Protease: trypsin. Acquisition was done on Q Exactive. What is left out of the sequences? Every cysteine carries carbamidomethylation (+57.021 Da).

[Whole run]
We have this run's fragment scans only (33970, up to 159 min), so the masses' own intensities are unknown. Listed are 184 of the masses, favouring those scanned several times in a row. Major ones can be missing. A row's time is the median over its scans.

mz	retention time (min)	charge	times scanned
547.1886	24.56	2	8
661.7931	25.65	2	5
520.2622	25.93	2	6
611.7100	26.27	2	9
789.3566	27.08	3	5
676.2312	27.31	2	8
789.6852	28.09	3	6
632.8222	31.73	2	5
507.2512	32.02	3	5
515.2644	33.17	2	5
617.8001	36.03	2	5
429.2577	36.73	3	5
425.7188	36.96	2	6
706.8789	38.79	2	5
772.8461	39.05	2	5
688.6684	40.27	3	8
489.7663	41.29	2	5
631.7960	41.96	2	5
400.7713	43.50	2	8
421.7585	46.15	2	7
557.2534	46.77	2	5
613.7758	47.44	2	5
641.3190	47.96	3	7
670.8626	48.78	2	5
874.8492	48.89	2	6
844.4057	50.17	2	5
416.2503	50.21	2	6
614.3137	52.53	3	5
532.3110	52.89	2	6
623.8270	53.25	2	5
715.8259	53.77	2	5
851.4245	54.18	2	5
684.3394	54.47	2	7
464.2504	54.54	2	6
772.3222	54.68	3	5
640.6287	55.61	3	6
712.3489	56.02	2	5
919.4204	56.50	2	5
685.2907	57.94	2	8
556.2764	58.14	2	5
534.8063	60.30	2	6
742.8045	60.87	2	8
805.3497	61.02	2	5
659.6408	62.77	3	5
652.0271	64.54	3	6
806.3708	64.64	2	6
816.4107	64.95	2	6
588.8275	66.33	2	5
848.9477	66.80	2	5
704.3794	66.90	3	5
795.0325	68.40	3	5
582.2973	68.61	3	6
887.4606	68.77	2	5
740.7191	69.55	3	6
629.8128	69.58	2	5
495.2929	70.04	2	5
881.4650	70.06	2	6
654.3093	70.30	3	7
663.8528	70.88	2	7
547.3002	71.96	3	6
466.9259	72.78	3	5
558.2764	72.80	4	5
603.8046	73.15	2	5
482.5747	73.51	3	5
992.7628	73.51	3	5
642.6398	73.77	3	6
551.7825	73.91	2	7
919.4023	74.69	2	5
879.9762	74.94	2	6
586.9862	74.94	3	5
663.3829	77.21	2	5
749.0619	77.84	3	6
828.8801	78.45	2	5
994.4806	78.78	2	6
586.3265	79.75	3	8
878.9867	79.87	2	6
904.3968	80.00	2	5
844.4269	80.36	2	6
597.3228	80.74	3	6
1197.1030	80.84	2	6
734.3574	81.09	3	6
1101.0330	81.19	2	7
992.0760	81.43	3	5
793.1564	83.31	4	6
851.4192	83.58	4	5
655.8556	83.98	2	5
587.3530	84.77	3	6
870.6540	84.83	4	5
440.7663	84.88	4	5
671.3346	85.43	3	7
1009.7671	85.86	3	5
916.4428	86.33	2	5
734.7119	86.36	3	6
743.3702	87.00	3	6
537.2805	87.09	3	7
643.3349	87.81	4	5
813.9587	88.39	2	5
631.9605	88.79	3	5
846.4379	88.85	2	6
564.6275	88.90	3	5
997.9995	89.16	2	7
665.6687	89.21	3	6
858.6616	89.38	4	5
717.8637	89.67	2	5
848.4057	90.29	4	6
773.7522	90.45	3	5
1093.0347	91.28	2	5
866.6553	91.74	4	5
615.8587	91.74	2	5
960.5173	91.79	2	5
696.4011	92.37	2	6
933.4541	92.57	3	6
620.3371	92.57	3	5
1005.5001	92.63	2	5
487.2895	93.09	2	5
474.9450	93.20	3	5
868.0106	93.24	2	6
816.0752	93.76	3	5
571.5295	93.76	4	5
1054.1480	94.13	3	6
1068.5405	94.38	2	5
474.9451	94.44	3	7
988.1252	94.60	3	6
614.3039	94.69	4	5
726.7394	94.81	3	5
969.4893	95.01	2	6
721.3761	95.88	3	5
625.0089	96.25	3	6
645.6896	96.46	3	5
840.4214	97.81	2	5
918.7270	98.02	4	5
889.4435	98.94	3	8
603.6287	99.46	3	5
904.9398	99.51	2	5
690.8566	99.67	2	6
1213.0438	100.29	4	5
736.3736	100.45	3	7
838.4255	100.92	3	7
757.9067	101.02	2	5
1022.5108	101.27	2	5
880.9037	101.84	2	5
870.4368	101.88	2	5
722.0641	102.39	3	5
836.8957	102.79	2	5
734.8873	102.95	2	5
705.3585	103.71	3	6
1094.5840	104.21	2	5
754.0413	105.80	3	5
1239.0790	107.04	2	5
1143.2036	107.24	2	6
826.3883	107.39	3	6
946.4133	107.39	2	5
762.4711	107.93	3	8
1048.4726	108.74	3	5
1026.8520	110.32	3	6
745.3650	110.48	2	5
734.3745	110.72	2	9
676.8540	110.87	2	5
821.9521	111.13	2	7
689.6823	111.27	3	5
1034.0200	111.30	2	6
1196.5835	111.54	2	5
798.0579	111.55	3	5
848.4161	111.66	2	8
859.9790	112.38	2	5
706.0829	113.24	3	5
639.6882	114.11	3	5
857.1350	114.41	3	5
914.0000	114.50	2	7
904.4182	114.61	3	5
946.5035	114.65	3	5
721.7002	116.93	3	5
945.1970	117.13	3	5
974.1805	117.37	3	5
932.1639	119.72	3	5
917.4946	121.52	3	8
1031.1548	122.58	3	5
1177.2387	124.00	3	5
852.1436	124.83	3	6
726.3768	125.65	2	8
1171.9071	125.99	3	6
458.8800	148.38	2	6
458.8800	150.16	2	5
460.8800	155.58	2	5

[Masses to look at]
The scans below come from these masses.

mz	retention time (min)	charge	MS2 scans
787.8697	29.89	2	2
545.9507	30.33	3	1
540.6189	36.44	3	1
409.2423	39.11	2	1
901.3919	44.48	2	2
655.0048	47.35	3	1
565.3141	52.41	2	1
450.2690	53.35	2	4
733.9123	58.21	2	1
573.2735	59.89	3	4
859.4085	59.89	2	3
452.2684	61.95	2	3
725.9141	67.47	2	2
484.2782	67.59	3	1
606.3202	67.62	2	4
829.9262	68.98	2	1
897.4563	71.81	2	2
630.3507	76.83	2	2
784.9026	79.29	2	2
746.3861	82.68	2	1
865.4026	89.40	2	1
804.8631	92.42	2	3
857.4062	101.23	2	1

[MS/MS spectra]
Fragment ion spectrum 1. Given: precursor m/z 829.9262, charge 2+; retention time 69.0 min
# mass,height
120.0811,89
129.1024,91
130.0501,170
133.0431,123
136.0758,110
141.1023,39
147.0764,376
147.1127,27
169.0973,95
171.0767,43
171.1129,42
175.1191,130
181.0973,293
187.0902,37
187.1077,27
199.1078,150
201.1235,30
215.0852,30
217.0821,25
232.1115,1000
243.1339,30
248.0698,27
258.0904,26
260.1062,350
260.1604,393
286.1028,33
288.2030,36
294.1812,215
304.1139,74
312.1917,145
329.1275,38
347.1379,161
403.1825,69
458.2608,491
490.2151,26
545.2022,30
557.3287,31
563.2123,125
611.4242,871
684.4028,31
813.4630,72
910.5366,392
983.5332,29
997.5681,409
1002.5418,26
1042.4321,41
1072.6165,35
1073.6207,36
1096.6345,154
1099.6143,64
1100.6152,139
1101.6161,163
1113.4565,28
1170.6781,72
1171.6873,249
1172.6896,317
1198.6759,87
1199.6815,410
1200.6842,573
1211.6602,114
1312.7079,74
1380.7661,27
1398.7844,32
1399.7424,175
Assigned peaks: y1 at 175.1191; y2 at 288.2030; y5 at 611.4242; y8 at 910.5366; y9 at 997.5681; y10 at 1096.6345; y11 at 1211.6602; y12 at 1312.7079; y13 at 1399.7424; b2 at 260.1062; b3 at 347.1379; b5 at 563.2123; b3-H2O at 329.1275; b5-H2O at 545.2022; a1 at 133.0431; a2 at 232.1115; int. VS-H2O at 169.0973; int. VS at 187.1077; int. TD at 217.0821; int. STD-H2O at 286.1028; int. STD at 304.1139; int. VSTD at 403.1825
Top hit: CVSTDVSPSDPLILR
Match confidence: 0.99

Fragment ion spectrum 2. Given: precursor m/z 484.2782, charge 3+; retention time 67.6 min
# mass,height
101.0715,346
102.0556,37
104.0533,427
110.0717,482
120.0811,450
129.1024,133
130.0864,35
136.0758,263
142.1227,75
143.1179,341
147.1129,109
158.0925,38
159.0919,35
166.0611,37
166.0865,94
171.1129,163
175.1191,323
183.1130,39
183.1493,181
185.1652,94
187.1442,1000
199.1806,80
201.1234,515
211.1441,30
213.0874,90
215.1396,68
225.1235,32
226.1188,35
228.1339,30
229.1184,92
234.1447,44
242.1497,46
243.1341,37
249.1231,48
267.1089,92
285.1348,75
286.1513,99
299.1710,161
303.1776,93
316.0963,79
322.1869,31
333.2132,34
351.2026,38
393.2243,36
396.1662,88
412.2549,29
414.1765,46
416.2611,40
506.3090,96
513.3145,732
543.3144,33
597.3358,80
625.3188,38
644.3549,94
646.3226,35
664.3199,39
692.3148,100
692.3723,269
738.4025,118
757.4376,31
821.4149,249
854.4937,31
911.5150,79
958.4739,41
Assigned peaks: y1 at 175.1191; y2 at 303.1776; y3 at 416.2611; y4 at 513.3145; y5 at 644.3549; y6 at 757.4376; y7 at 854.4937; y8 at 911.5150; b2 at 171.1129; b3 at 299.1710; b4 at 412.2549; b6 at 597.3358; y1-NH3 at 158.0925; y2-NH3 at 286.1513; a2 at 143.1179; immonium Q at 101.0715; immonium M at 104.0533
Top hit: AVQLQGPIMPIQR
Match confidence: 0.99

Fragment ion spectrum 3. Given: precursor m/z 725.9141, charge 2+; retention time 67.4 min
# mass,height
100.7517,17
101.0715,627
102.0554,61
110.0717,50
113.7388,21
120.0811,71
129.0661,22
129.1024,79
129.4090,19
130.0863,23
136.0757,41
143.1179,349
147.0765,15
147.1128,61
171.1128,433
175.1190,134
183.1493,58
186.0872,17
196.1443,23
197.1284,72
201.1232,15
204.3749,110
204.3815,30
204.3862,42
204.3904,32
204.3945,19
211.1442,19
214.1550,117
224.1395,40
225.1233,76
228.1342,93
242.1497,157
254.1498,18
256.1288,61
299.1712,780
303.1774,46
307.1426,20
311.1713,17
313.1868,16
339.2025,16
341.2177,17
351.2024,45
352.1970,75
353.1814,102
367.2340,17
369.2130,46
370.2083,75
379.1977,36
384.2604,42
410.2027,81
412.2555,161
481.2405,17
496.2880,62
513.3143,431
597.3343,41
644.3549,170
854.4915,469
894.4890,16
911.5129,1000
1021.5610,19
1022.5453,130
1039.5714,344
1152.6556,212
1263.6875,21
The same neutral mass as scan 2, in a different charge state and at about the same time. Recurring here: that scan's b4, b6, y1, y2, y4, y5, y7 and y8.
Assigned peaks: y1 at 175.1190; y2 at 303.1774; y4 at 513.3143; y5 at 644.3549; y7 at 854.4915; y8 at 911.5129; y9 at 1039.5714; y10 at 1152.6556; b2 at 171.1128; b3 at 299.1712; b4 at 412.2555; b6 at 597.3343; y4-NH3 at 496.2880; y8-NH3 at 894.4890; y9-NH3 at 1022.5453; y11-NH3 at 1263.6875; a2 at 143.1179; a4 at 384.2604; int. PI-CO at 183.1493; int. QG at 186.0872; int. PI at 211.1442; int. QL-CO at 214.1550; int. VQ at 228.1342; int. QL at 242.1497; int. PIQ at 339.2025; int. VQL at 341.2177; int. QLQ at 370.2083; immonium Q at 101.0715
Top hit: AVQLQGPIMPIQR
Match confidence: 0.99

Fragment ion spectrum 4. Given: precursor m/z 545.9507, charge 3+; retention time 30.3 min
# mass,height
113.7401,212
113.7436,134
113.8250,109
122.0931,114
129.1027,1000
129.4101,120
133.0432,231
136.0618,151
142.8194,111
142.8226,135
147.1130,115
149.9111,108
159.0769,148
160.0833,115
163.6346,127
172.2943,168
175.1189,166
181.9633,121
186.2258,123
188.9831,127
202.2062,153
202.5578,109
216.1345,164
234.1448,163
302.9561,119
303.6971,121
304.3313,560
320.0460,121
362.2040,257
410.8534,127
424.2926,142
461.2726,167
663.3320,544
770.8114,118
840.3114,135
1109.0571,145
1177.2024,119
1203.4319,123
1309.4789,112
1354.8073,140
Assigned peaks: y1 at 147.1130; y2 at 234.1448; y4 at 362.2040; y5 at 461.2726; y7 at 663.3320; y1-H2O at 129.1027; y2-H2O at 216.1345; b4-CH4SO at 424.2926
Top hit: KIVM[Oxidation]VSNGQSDVGASK
Match confidence: 0.90

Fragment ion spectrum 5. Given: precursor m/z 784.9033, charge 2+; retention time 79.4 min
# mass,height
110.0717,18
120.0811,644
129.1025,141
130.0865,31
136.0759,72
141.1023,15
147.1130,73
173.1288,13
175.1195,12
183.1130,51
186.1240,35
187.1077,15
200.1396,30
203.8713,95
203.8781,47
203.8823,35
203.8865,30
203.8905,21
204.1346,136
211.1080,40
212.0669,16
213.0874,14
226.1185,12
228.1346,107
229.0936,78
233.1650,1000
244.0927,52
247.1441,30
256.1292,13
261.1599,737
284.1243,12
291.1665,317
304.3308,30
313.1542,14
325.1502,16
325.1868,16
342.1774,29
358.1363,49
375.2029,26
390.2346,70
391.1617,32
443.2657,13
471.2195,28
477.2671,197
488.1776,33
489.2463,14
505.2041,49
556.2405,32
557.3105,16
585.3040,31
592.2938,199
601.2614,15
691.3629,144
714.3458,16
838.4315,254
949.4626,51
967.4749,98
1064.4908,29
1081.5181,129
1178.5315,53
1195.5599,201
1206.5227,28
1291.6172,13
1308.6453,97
Assigned peaks: y1 at 147.1130; y2 at 204.1346; y3 at 291.1665; y4 at 390.2346; y5 at 477.2671; y6 at 592.2938; y7 at 691.3629; y8 at 838.4315; y9 at 967.4749; y10 at 1081.5181; y11 at 1195.5599; y12 at 1308.6453; b2 at 261.1599; y1-H2O at 129.1025; y1-NH3 at 130.0865; y2-H2O at 186.1240; y2-NH3 at 187.1077; y9-H2O at 949.4626; y10-NH3 at 1064.4908; y11-NH3 at 1178.5315; y12-NH3 at 1291.6172; b5-NH3 at 585.3040; b6-NH3 at 714.3458; a2 at 233.1650; int. IN-CO at 200.1396; int. IN at 228.1346; int. NN at 229.0936; int. NE at 244.0927; int. FV at 247.1441; int. INN at 342.1774; int. NNE at 358.1363; int. FIN at 375.2029; int. NEF at 391.1617; int. INNE at 471.2195; int. FINN at 489.2463; int. NNEF at 505.2041; immonium F at 120.0811
Top hit: LFINNEFVDSVSGK
Match confidence: 0.99

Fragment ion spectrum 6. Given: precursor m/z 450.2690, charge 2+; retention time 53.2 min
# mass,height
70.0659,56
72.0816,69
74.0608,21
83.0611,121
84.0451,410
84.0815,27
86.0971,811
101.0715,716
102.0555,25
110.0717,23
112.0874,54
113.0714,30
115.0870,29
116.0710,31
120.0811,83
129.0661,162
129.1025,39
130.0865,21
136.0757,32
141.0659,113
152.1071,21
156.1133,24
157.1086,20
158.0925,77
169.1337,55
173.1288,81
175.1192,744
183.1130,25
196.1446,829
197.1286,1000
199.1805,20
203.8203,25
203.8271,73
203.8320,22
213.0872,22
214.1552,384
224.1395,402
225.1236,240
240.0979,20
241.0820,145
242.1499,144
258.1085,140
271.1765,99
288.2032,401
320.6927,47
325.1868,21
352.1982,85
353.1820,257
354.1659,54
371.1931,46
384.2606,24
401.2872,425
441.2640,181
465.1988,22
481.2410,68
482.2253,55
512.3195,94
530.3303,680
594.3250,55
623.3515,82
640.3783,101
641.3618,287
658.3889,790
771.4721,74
Assigned peaks: y1 at 175.1192; y2 at 288.2032; y3 at 401.2872; y4 at 530.3303; y5 at 658.3889; y6 at 771.4721; b2 at 242.1499; y1-H2O at 157.1086; y1-NH3 at 158.0925; y2-NH3 at 271.1765; y3-NH3 at 384.2606; y4-H2O at 512.3195; y5-H2O at 640.3783; y5-NH3 at 641.3618; y5-H2O(2+) at 320.6927; b2-H2O at 224.1395; b2-NH3 at 225.1236; b3-H2O at 352.1982; b3-NH3 at 353.1820; b4-H2O at 481.2410; b4-NH3 at 482.2253; b5-H2O at 594.3250; a1 at 101.0715; a2 at 214.1552; prec-H2O(2+) at 441.2640; int. QE-H2O at 240.0979; int. QE at 258.1085; int. LQE at 371.1931; immonium E-H2O at 84.0451; immonium L/I at 86.0971; immonium E at 102.0555; immonium R-NH3 at 112.0874
Top hit: QLQELLR
Match confidence: 0.25
Lower-ranked matches: QLQELIR, 0.25; QIQELLR, 0.25; QLEQLLR, 0.15

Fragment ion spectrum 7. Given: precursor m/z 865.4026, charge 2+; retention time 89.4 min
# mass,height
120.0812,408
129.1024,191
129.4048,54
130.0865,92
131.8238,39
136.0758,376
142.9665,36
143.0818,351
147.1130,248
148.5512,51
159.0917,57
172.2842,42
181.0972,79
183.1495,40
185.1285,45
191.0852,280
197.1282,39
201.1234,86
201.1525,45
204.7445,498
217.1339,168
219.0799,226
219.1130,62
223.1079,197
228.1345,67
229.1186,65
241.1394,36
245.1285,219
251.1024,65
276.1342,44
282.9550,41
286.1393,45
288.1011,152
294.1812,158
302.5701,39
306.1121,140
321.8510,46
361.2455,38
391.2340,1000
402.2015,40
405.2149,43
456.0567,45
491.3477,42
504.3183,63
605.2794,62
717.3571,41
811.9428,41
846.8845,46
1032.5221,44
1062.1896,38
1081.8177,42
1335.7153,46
Assigned peaks: y1 at 147.1130; y2 at 294.1812; y3 at 391.2340; y4 at 504.3183; y8 at 1032.5221; b2 at 219.0799; b3 at 306.1121; y1-H2O at 129.1024; y1-NH3 at 130.0865; b3-H2O at 288.1011; a2 at 191.0852; int. PF-CO at 217.1339; int. SY-CO at 223.1079; int. PF at 245.1285; int. SY at 251.1024; immonium F at 120.0812; immonium Y at 136.0758
Top hit: SMSYQTM[Oxidation]SFFIPFK
Match confidence: 0.99

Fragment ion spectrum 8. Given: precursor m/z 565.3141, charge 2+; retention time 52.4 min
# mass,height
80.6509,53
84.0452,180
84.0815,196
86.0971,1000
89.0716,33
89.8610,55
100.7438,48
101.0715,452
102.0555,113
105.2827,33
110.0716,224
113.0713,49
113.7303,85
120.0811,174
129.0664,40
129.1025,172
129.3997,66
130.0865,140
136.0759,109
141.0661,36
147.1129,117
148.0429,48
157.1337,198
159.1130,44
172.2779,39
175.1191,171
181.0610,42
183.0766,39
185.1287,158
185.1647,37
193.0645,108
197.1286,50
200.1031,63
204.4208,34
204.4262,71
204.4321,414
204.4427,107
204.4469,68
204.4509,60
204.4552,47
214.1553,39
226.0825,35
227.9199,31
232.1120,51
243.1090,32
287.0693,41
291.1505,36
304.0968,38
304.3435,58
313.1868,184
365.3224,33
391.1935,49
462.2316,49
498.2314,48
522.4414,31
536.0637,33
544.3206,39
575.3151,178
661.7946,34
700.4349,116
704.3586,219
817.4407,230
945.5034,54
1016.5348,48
Assigned peaks: y1 at 175.1191; y3 at 391.1935; y4 at 462.2316; y5 at 575.3151; y6 at 704.3586; y7 at 817.4407; y8 at 945.5034; y9 at 1016.5348; b2 at 185.1287; b3 at 313.1868; a2 at 157.1337; immonium E-H2O at 84.0452; immonium L/I at 86.0971; immonium Q at 101.0715; immonium E at 102.0555
Top hit: IAQLELASER
Match confidence: 0.99

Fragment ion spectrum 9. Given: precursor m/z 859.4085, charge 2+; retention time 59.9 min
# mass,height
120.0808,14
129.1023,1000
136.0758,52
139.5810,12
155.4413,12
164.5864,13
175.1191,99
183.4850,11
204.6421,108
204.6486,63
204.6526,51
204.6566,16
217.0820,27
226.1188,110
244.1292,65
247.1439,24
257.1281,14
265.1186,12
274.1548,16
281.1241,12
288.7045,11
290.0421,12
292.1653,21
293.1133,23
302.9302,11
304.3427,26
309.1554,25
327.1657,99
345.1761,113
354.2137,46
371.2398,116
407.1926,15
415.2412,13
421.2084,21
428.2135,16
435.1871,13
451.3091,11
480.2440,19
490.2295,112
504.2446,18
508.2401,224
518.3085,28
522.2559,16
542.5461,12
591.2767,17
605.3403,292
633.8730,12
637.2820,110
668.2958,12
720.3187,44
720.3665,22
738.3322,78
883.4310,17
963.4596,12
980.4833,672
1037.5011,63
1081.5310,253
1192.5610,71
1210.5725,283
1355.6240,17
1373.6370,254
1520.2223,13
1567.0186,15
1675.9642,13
Assigned peaks: y1 at 175.1191; y3 at 371.2398; y4 at 518.3085; y5 at 605.3403; y6 at 720.3665; y7 at 883.4310; y8 at 980.4833; y9 at 1081.5310; y10 at 1210.5725; y11 at 1373.6370; b2 at 217.0820; b3 at 345.1761; b4 at 508.2401; b5 at 637.2820; b6 at 738.3322; y3-NH3 at 354.2137; y8-NH3 at 963.4596; y10-H2O at 1192.5610; y11-H2O at 1355.6240; b3-H2O at 327.1657; b4-H2O at 490.2295; b6-H2O at 720.3187; a4 at 480.2440; int. DK at 244.1292; int. YE-CO at 265.1186; int. KY at 292.1653; int. YE at 293.1133; int. DKY at 407.1926; int. KYE at 421.2084; int. KYET at 522.2559; immonium F at 120.0808; immonium Y at 136.0758
Top hit: TDKYETPYDSFPVR
Match confidence: 0.99

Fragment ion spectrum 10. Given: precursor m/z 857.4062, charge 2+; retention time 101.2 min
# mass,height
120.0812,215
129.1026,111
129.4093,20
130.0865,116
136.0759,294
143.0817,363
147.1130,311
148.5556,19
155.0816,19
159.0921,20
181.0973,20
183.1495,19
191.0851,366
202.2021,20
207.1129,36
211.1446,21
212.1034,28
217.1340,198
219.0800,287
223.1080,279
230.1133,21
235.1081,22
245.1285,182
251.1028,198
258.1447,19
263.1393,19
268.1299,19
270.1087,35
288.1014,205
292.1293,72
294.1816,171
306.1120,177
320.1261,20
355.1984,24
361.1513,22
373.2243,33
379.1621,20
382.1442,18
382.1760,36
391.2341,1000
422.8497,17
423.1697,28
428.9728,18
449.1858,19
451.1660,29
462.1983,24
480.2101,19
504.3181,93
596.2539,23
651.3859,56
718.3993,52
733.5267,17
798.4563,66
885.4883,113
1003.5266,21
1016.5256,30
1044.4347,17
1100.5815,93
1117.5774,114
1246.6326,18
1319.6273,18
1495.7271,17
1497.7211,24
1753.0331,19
Compared with scan 7, the neutral mass is about 15.99 Da lighter. Recurring here: that scan's b2, b3, y1, y2, y3 and y4. Shifted by that mass: scan 7's y8 to 1016.5256.
Assigned peaks: y1 at 147.1130; y2 at 294.1816; y3 at 391.2341; y4 at 504.3181; y5 at 651.3859; y6 at 798.4563; y7 at 885.4883; y8 at 1016.5256; y9 at 1117.5774; y12 at 1495.7271; b2 at 219.0800; b3 at 306.1120; y1-H2O at 129.1026; y1-NH3 at 130.0865; y3-H2O at 373.2243; b3-H2O at 288.1014; b4-H2O at 451.1660; a2 at 191.0851; int. IP-CO at 183.1495; int. SF-CO at 207.1129; int. IP at 211.1446; int. QT-H2O at 212.1034; int. PF-CO at 217.1340; int. SY-CO at 223.1080; int. QT at 230.1133; int. SF at 235.1081; int. PF at 245.1285; int. SY at 251.1028; int. YQ at 292.1293; int. TMS at 320.1261; int. QTM at 361.1513; int. SYQ at 379.1621; int. MSY at 382.1442; int. SFF at 382.1760; int. SYQT at 480.2101; immonium F at 120.0812; immonium Y at 136.0759
Top hit: SMSYQTMSFFIPFK
Match confidence: 0.99

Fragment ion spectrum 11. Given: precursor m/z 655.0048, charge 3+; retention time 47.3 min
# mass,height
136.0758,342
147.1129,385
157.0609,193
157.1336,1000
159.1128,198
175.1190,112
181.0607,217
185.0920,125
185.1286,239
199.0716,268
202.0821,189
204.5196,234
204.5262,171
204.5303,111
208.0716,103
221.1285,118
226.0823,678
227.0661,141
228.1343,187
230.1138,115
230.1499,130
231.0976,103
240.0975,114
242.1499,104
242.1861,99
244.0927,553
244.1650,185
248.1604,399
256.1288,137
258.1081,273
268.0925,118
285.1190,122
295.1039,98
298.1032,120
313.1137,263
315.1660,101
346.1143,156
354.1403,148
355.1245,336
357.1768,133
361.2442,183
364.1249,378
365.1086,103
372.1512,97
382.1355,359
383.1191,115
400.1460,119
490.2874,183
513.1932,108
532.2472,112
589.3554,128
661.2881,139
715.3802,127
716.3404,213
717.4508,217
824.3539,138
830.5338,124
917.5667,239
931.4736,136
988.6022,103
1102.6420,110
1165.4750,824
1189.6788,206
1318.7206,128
Assigned peaks: y1 at 147.1129; y2 at 248.1604; y3 at 361.2442; y4 at 490.2874; y5 at 589.3554; y6 at 717.4508; y7 at 830.5338; y8 at 917.5667; y9 at 988.6022; y10 at 1102.6420; y11 at 1189.6788; y12 at 1318.7206; b2 at 244.0927; y2-H2O at 230.1499; y13-NH3(2+) at 715.3802; b2-H2O at 226.0823; b2-NH3 at 227.0661; b3-H2O at 313.1137; b4-H2O at 400.1460; int. SVQ at 315.1660; int. VQE at 357.1768
Top hit: ENSSVQESNASIKVEITK
Match confidence: 0.99

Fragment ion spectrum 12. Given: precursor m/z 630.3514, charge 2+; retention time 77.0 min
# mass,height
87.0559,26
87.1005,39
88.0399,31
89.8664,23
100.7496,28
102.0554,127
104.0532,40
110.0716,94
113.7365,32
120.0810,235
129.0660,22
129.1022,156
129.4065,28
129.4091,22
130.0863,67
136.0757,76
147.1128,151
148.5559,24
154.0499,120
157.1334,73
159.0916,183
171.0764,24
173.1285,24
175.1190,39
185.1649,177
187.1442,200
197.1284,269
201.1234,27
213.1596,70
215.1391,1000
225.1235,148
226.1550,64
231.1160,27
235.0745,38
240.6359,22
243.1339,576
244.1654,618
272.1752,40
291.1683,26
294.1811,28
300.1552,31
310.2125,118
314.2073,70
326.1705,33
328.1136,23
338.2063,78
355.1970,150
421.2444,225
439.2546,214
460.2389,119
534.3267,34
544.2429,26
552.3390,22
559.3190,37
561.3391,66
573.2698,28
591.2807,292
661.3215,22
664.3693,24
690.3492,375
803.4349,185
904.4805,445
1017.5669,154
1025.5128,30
Assigned peaks: y1 at 147.1128; y2 at 244.1654; y4 at 460.2389; y5 at 591.2807; y6 at 690.3492; y7 at 803.4349; y8 at 904.4805; y9 at 1017.5669; b2 at 243.1339; y1-H2O at 129.1022; y1-NH3 at 130.0863; y2-H2O at 226.1550; y3-H2O at 355.1970; y5-H2O at 573.2698; b2-H2O at 225.1235; b3-H2O at 338.2063; b4-H2O at 439.2546; b5-H2O at 552.3390; a1 at 102.0554; a2 at 215.1391; int. LV-CO at 185.1649; int. LV at 213.1596; int. VM at 231.1160; int. TLV at 314.2073; immonium M at 104.0532
Top hit: ELITLVMSEPK
Match confidence: 0.99

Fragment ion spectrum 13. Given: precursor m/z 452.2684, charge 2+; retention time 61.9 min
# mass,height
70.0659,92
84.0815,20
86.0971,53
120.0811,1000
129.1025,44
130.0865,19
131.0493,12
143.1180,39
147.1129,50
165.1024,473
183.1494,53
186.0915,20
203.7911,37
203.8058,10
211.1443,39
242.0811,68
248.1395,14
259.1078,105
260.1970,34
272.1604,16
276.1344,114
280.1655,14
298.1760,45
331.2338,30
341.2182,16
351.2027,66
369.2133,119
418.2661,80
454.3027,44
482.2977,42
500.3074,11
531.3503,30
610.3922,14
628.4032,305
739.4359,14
Assigned peaks: y1 at 147.1129; y2 at 260.1970; y3 at 331.2338; y4 at 418.2661; y5 at 531.3503; y6 at 628.4032; b2 at 276.1344; y1-H2O at 129.1025; y1-NH3 at 130.0865; y6-H2O at 610.3922; b2-NH3 at 259.1078; a2 at 248.1395; int. PI-CO at 183.1494; int. PI at 211.1443; int. ISA at 272.1604; int. PIS-H2O at 280.1655; int. PIS at 298.1760; int. PISA at 369.2133; int. PISAL at 482.2977; immonium P at 70.0659; immonium K-NH3 at 84.0815; immonium L/I at 86.0971; immonium F at 120.0811
Top hit: QFPISALK
Match confidence: 0.99

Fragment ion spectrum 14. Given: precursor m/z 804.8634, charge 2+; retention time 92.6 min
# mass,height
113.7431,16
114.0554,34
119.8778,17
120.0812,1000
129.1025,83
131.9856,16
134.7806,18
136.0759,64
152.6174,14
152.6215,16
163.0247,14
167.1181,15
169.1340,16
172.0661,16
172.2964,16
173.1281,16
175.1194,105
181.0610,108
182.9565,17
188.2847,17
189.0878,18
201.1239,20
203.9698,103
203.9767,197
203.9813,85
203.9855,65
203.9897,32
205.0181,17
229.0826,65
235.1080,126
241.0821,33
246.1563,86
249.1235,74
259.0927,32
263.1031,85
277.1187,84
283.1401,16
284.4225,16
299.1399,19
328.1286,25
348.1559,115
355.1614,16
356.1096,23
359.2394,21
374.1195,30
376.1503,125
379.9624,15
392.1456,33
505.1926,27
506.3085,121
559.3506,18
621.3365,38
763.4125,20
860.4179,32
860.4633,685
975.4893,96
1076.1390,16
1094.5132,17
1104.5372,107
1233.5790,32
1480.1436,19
Assigned peaks: y1 at 175.1194; y2 at 246.1563; y3 at 359.2394; y4 at 506.3085; y5 at 621.3365; y7 at 763.4125; y8 at 860.4633; y9 at 975.4893; y10 at 1104.5372; y11 at 1233.5790; b1 at 114.0554; b2 at 229.0826; b3 at 376.1503; b4 at 505.1926; a3 at 348.1559; int. DF-CO at 235.1080; int. EE-H2O at 241.0821; int. FE-CO at 249.1235; int. EE at 259.0927; int. DF at 263.1031; int. FE at 277.1187; int. DPAA at 355.1614; int. EED-H2O at 356.1096; int. EED at 374.1195; int. DFE at 392.1456; immonium F at 120.0812
Top hit: [Acetyl]-ADFEEDPAADFLAR
Match confidence: 0.99

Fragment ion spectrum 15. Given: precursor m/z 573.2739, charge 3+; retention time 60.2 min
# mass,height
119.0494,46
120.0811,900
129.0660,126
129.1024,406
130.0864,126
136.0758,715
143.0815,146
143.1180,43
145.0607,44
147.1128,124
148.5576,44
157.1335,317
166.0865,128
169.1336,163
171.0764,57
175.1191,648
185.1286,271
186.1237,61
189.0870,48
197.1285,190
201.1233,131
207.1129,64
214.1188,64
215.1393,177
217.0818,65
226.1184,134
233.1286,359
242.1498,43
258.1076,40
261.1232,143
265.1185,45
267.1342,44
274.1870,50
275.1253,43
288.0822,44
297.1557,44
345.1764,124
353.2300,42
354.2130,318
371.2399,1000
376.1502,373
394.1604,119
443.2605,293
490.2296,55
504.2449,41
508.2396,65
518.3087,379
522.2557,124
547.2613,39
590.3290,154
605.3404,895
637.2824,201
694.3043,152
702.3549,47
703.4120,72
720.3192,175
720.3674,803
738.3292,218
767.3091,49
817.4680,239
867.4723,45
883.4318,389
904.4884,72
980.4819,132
Same neutral mass as scan 9, at another charge and at about the same time. The peaks in common include that scan's b6, y1, y3, y4, y5, y6, y7 and y8.
Assigned peaks: y1 at 175.1191; y2 at 274.1870; y3 at 371.2399; y3(2+) at 186.1237; y4 at 518.3087; y5 at 605.3404; y6 at 720.3674; y7 at 883.4318; y8 at 980.4819; b2 at 217.0818; b3 at 345.1764; b4 at 508.2396; b5 at 637.2824; b6 at 738.3292; y3-H2O at 353.2300; y3-NH3 at 354.2130; y6-H2O at 702.3549; b4-H2O at 490.2296; b6-H2O at 720.3192; a2 at 189.0870; int. PV-CO at 169.1336; int. PV at 197.1285; int. PY-CO at 233.1286; int. PY at 261.1232; int. PYD at 376.1502; int. YET at 394.1604; int. KYET at 522.2557; immonium F at 120.0811; immonium Y at 136.0758
Top hit: TDKYETPYDSFPVR
Match confidence: 0.99

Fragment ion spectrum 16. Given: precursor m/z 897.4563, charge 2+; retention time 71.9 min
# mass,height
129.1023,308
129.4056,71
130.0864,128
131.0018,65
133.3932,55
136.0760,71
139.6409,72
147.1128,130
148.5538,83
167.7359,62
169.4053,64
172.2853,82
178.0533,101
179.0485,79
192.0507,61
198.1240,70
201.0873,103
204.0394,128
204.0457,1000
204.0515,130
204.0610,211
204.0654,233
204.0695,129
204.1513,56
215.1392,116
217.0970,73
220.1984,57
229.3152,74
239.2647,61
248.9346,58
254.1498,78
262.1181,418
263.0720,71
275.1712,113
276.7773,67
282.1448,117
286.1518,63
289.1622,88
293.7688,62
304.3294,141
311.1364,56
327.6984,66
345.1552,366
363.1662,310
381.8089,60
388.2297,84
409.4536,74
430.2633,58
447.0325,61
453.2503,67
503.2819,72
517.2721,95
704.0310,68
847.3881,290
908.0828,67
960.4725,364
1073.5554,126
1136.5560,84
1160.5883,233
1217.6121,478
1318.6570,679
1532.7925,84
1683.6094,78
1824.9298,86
Assigned peaks: y2 at 289.1622; y3 at 388.2297; y4 at 517.2721; y7 at 847.3881; y8 at 960.4725; y9 at 1073.5554; y10 at 1160.5883; y11 at 1217.6121; y12 at 1318.6570; y14 at 1532.7925; b2 at 262.1181; b3 at 363.1662; b3-H2O at 345.1552
Top hit: FNTLTGSLLNSEEVNR
Match confidence: 0.99

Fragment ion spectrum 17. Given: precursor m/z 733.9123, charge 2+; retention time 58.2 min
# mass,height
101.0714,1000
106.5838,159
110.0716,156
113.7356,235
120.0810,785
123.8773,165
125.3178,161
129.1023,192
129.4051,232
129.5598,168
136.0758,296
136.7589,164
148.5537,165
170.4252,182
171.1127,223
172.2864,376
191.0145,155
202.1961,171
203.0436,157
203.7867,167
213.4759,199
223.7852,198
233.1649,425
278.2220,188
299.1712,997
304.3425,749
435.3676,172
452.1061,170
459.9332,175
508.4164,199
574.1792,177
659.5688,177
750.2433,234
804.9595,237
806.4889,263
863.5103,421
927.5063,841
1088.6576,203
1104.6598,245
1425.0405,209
Compared with scan 3, the neutral mass is about 16.00 Da heavier. Recurring here: that scan's b2 and b3. Moved by the same mass: scan 3's y8 to 927.5063.
Assigned peaks: y8 at 927.5063; b2 at 171.1127; b3 at 299.1712; y7-CH4SO at 806.4889; y8-CH4SO at 863.5103; y10-CH4SO at 1104.6598; immonium Q at 101.0714
Top hit: AVQLQGPIM[Oxidation]PIQR
Match confidence: 0.90

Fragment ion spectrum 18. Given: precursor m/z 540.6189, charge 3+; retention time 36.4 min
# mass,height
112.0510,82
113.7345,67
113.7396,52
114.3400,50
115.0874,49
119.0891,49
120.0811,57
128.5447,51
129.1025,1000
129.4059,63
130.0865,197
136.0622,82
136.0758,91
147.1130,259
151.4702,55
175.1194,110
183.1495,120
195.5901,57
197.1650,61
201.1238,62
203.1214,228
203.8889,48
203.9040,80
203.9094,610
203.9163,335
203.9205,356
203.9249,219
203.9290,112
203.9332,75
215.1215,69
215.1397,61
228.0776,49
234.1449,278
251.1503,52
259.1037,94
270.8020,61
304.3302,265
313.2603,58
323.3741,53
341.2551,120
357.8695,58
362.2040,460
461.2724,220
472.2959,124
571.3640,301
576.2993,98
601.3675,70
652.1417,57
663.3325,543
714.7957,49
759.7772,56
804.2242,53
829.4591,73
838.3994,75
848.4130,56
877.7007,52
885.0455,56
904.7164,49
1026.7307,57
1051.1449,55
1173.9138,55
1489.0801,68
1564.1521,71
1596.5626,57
Relative to scan 4, this peptide measures about 16.00 Da lighter. Shared peaks include that scan's y1, y2, y4, y5 and y7.
Assigned peaks: y1 at 147.1130; y2 at 234.1449; y4 at 362.2040; y5 at 461.2724; y6 at 576.2993; y7 at 663.3325; y9 at 848.4130; b3 at 341.2551; b4 at 472.2959; b5 at 571.3640; b8 at 829.4591; y1-H2O at 129.1025; y1-NH3 at 130.0865; a3 at 313.2603; int. SNG at 259.1037
Top hit: KIVMVSNGQSDVGASK
Match confidence: 0.99

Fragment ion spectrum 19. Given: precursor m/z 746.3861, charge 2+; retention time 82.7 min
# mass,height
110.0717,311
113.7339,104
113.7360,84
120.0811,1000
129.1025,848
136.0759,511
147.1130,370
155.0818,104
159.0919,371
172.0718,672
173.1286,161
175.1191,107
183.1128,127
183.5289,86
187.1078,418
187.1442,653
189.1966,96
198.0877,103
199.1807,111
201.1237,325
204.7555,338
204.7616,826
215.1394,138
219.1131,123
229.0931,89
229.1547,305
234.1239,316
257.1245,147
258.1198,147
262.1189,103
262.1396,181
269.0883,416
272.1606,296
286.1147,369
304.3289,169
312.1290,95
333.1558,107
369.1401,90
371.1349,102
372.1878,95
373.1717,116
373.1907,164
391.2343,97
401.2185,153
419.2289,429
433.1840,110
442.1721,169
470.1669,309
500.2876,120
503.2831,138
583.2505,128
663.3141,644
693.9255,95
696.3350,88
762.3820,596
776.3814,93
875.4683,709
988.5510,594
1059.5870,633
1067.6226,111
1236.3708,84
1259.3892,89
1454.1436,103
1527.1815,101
Assigned peaks: y1 at 147.1130; y2 at 262.1396; y4 at 503.2831; y5 at 663.3141; y6 at 762.3820; y7 at 875.4683; y8 at 988.5510; y9 at 1059.5870; b2 at 172.0718; b3 at 286.1147; b4 at 433.1840; y1-H2O at 129.1025; y3-H2O at 372.1878; y3-NH3 at 373.1717; b3-NH3 at 269.0883; a3 at 258.1198; int. FA at 219.1131; int. NN at 229.0931; int. NF-CO at 234.1239; int. NF at 262.1189; int. NFA at 333.1558; int. LVC at 373.1907; immonium F at 120.0811
Top hit: GNNFALLVCLQDK
Match confidence: 0.99

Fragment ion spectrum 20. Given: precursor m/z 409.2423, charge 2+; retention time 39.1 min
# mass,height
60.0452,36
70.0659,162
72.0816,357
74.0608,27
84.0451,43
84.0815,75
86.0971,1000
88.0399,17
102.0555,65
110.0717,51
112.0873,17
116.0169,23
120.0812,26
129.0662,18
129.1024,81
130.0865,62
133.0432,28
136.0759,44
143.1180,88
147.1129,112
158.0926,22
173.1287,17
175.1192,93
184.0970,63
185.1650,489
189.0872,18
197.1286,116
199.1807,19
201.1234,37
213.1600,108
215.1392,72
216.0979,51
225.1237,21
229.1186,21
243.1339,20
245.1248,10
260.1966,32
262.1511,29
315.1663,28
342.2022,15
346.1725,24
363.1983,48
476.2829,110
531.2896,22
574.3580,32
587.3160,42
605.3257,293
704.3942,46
Assigned peaks: y1 at 175.1192; y2 at 262.1511; y3 at 363.1983; y4 at 476.2829; y5 at 605.3257; y6 at 704.3942; b2 at 213.1600; b3 at 342.2022; y1-NH3 at 158.0926; y2-NH3 at 245.1248; y3-NH3 at 346.1725; y5-H2O at 587.3160; a2 at 185.1650; int. TS at 189.0872; int. LT-H2O at 197.1286; int. VE-CO at 201.1234; int. LT at 215.1392; int. EL-H2O at 225.1237; int. VE at 229.1186; int. EL at 243.1339; immonium S at 60.0452; immonium V at 72.0816; immonium T at 74.0608; immonium E-H2O at 84.0451; immonium L/I at 86.0971; immonium E at 102.0555; immonium R-NH3 at 112.0873
Top hit: LVELTSR
Match confidence: 0.95

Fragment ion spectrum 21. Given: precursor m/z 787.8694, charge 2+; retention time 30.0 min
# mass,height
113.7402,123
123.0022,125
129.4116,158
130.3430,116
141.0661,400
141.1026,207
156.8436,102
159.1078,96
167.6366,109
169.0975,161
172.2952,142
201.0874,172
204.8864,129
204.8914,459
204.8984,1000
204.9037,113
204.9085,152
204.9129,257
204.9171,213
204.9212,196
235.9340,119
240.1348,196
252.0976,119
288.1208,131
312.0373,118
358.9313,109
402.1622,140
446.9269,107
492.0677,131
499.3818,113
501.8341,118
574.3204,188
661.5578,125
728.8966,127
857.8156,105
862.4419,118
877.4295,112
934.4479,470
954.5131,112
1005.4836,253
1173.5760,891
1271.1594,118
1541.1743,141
Assigned peaks: y5 at 574.3204; y8 at 877.4295; y9 at 934.4479; y10 at 1005.4836; y12 at 1173.5760; b5 at 402.1622; int. PAA at 240.1348; int. AES at 288.1208
Top hit: GGAESPAAGSTDVQAEK
Match confidence: 0.90

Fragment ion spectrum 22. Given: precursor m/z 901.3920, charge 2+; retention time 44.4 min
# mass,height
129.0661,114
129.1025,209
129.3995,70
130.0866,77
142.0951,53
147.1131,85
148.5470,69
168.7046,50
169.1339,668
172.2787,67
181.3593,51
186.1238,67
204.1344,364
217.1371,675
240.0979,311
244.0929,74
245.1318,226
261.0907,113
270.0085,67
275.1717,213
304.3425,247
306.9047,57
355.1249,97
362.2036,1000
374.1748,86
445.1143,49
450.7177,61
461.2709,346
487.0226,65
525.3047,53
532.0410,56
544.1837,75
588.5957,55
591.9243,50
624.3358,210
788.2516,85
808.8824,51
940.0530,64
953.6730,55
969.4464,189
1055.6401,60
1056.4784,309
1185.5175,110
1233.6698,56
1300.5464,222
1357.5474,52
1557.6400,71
Assigned peaks: no ion series assigned
Top hit: not identified

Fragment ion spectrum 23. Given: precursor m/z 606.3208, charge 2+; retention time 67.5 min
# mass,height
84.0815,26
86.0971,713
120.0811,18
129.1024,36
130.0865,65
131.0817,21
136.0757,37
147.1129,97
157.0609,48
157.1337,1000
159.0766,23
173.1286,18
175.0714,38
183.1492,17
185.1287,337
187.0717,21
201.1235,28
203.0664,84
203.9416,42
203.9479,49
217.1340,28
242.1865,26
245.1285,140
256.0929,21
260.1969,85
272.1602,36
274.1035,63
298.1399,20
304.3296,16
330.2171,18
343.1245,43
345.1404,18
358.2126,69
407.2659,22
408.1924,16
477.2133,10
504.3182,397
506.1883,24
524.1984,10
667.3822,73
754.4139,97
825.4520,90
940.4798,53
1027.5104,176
Assigned peaks: no ion series assigned
Top hit: unidentified

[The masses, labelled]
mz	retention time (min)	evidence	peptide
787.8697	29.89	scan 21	GGAESPAAGSTDVQAEK
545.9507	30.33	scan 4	KIVM[Oxidation]VSNGQSDVGASK
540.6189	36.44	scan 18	KIVMVSNGQSDVGASK
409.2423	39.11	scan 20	LVELTSR
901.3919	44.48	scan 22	not assigned
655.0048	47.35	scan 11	ENSSVQESNASIKVEITK
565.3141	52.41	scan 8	IAQLELASER
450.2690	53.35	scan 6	QLQELLR (only a guess)
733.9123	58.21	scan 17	AVQLQGPIM[Oxidation]PIQR
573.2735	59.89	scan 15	TDKYETPYDSFPVR
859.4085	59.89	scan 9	TDKYETPYDSFPVR
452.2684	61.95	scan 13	QFPISALK
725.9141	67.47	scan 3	AVQLQGPIMPIQR
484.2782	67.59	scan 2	AVQLQGPIMPIQR
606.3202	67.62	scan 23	not assigned
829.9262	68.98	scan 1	CVSTDVSPSDPLILR
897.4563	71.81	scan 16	FNTLTGSLLNSEEVNR
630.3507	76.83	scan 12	ELITLVMSEPK
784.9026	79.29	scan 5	LFINNEFVDSVSGK
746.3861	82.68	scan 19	GNNFALLVCLQDK
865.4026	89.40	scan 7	SMSYQTM[Oxidation]SFFIPFK
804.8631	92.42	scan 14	[Acetyl]-ADFEEDPAADFLAR
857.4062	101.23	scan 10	SMSYQTMSFFIPFK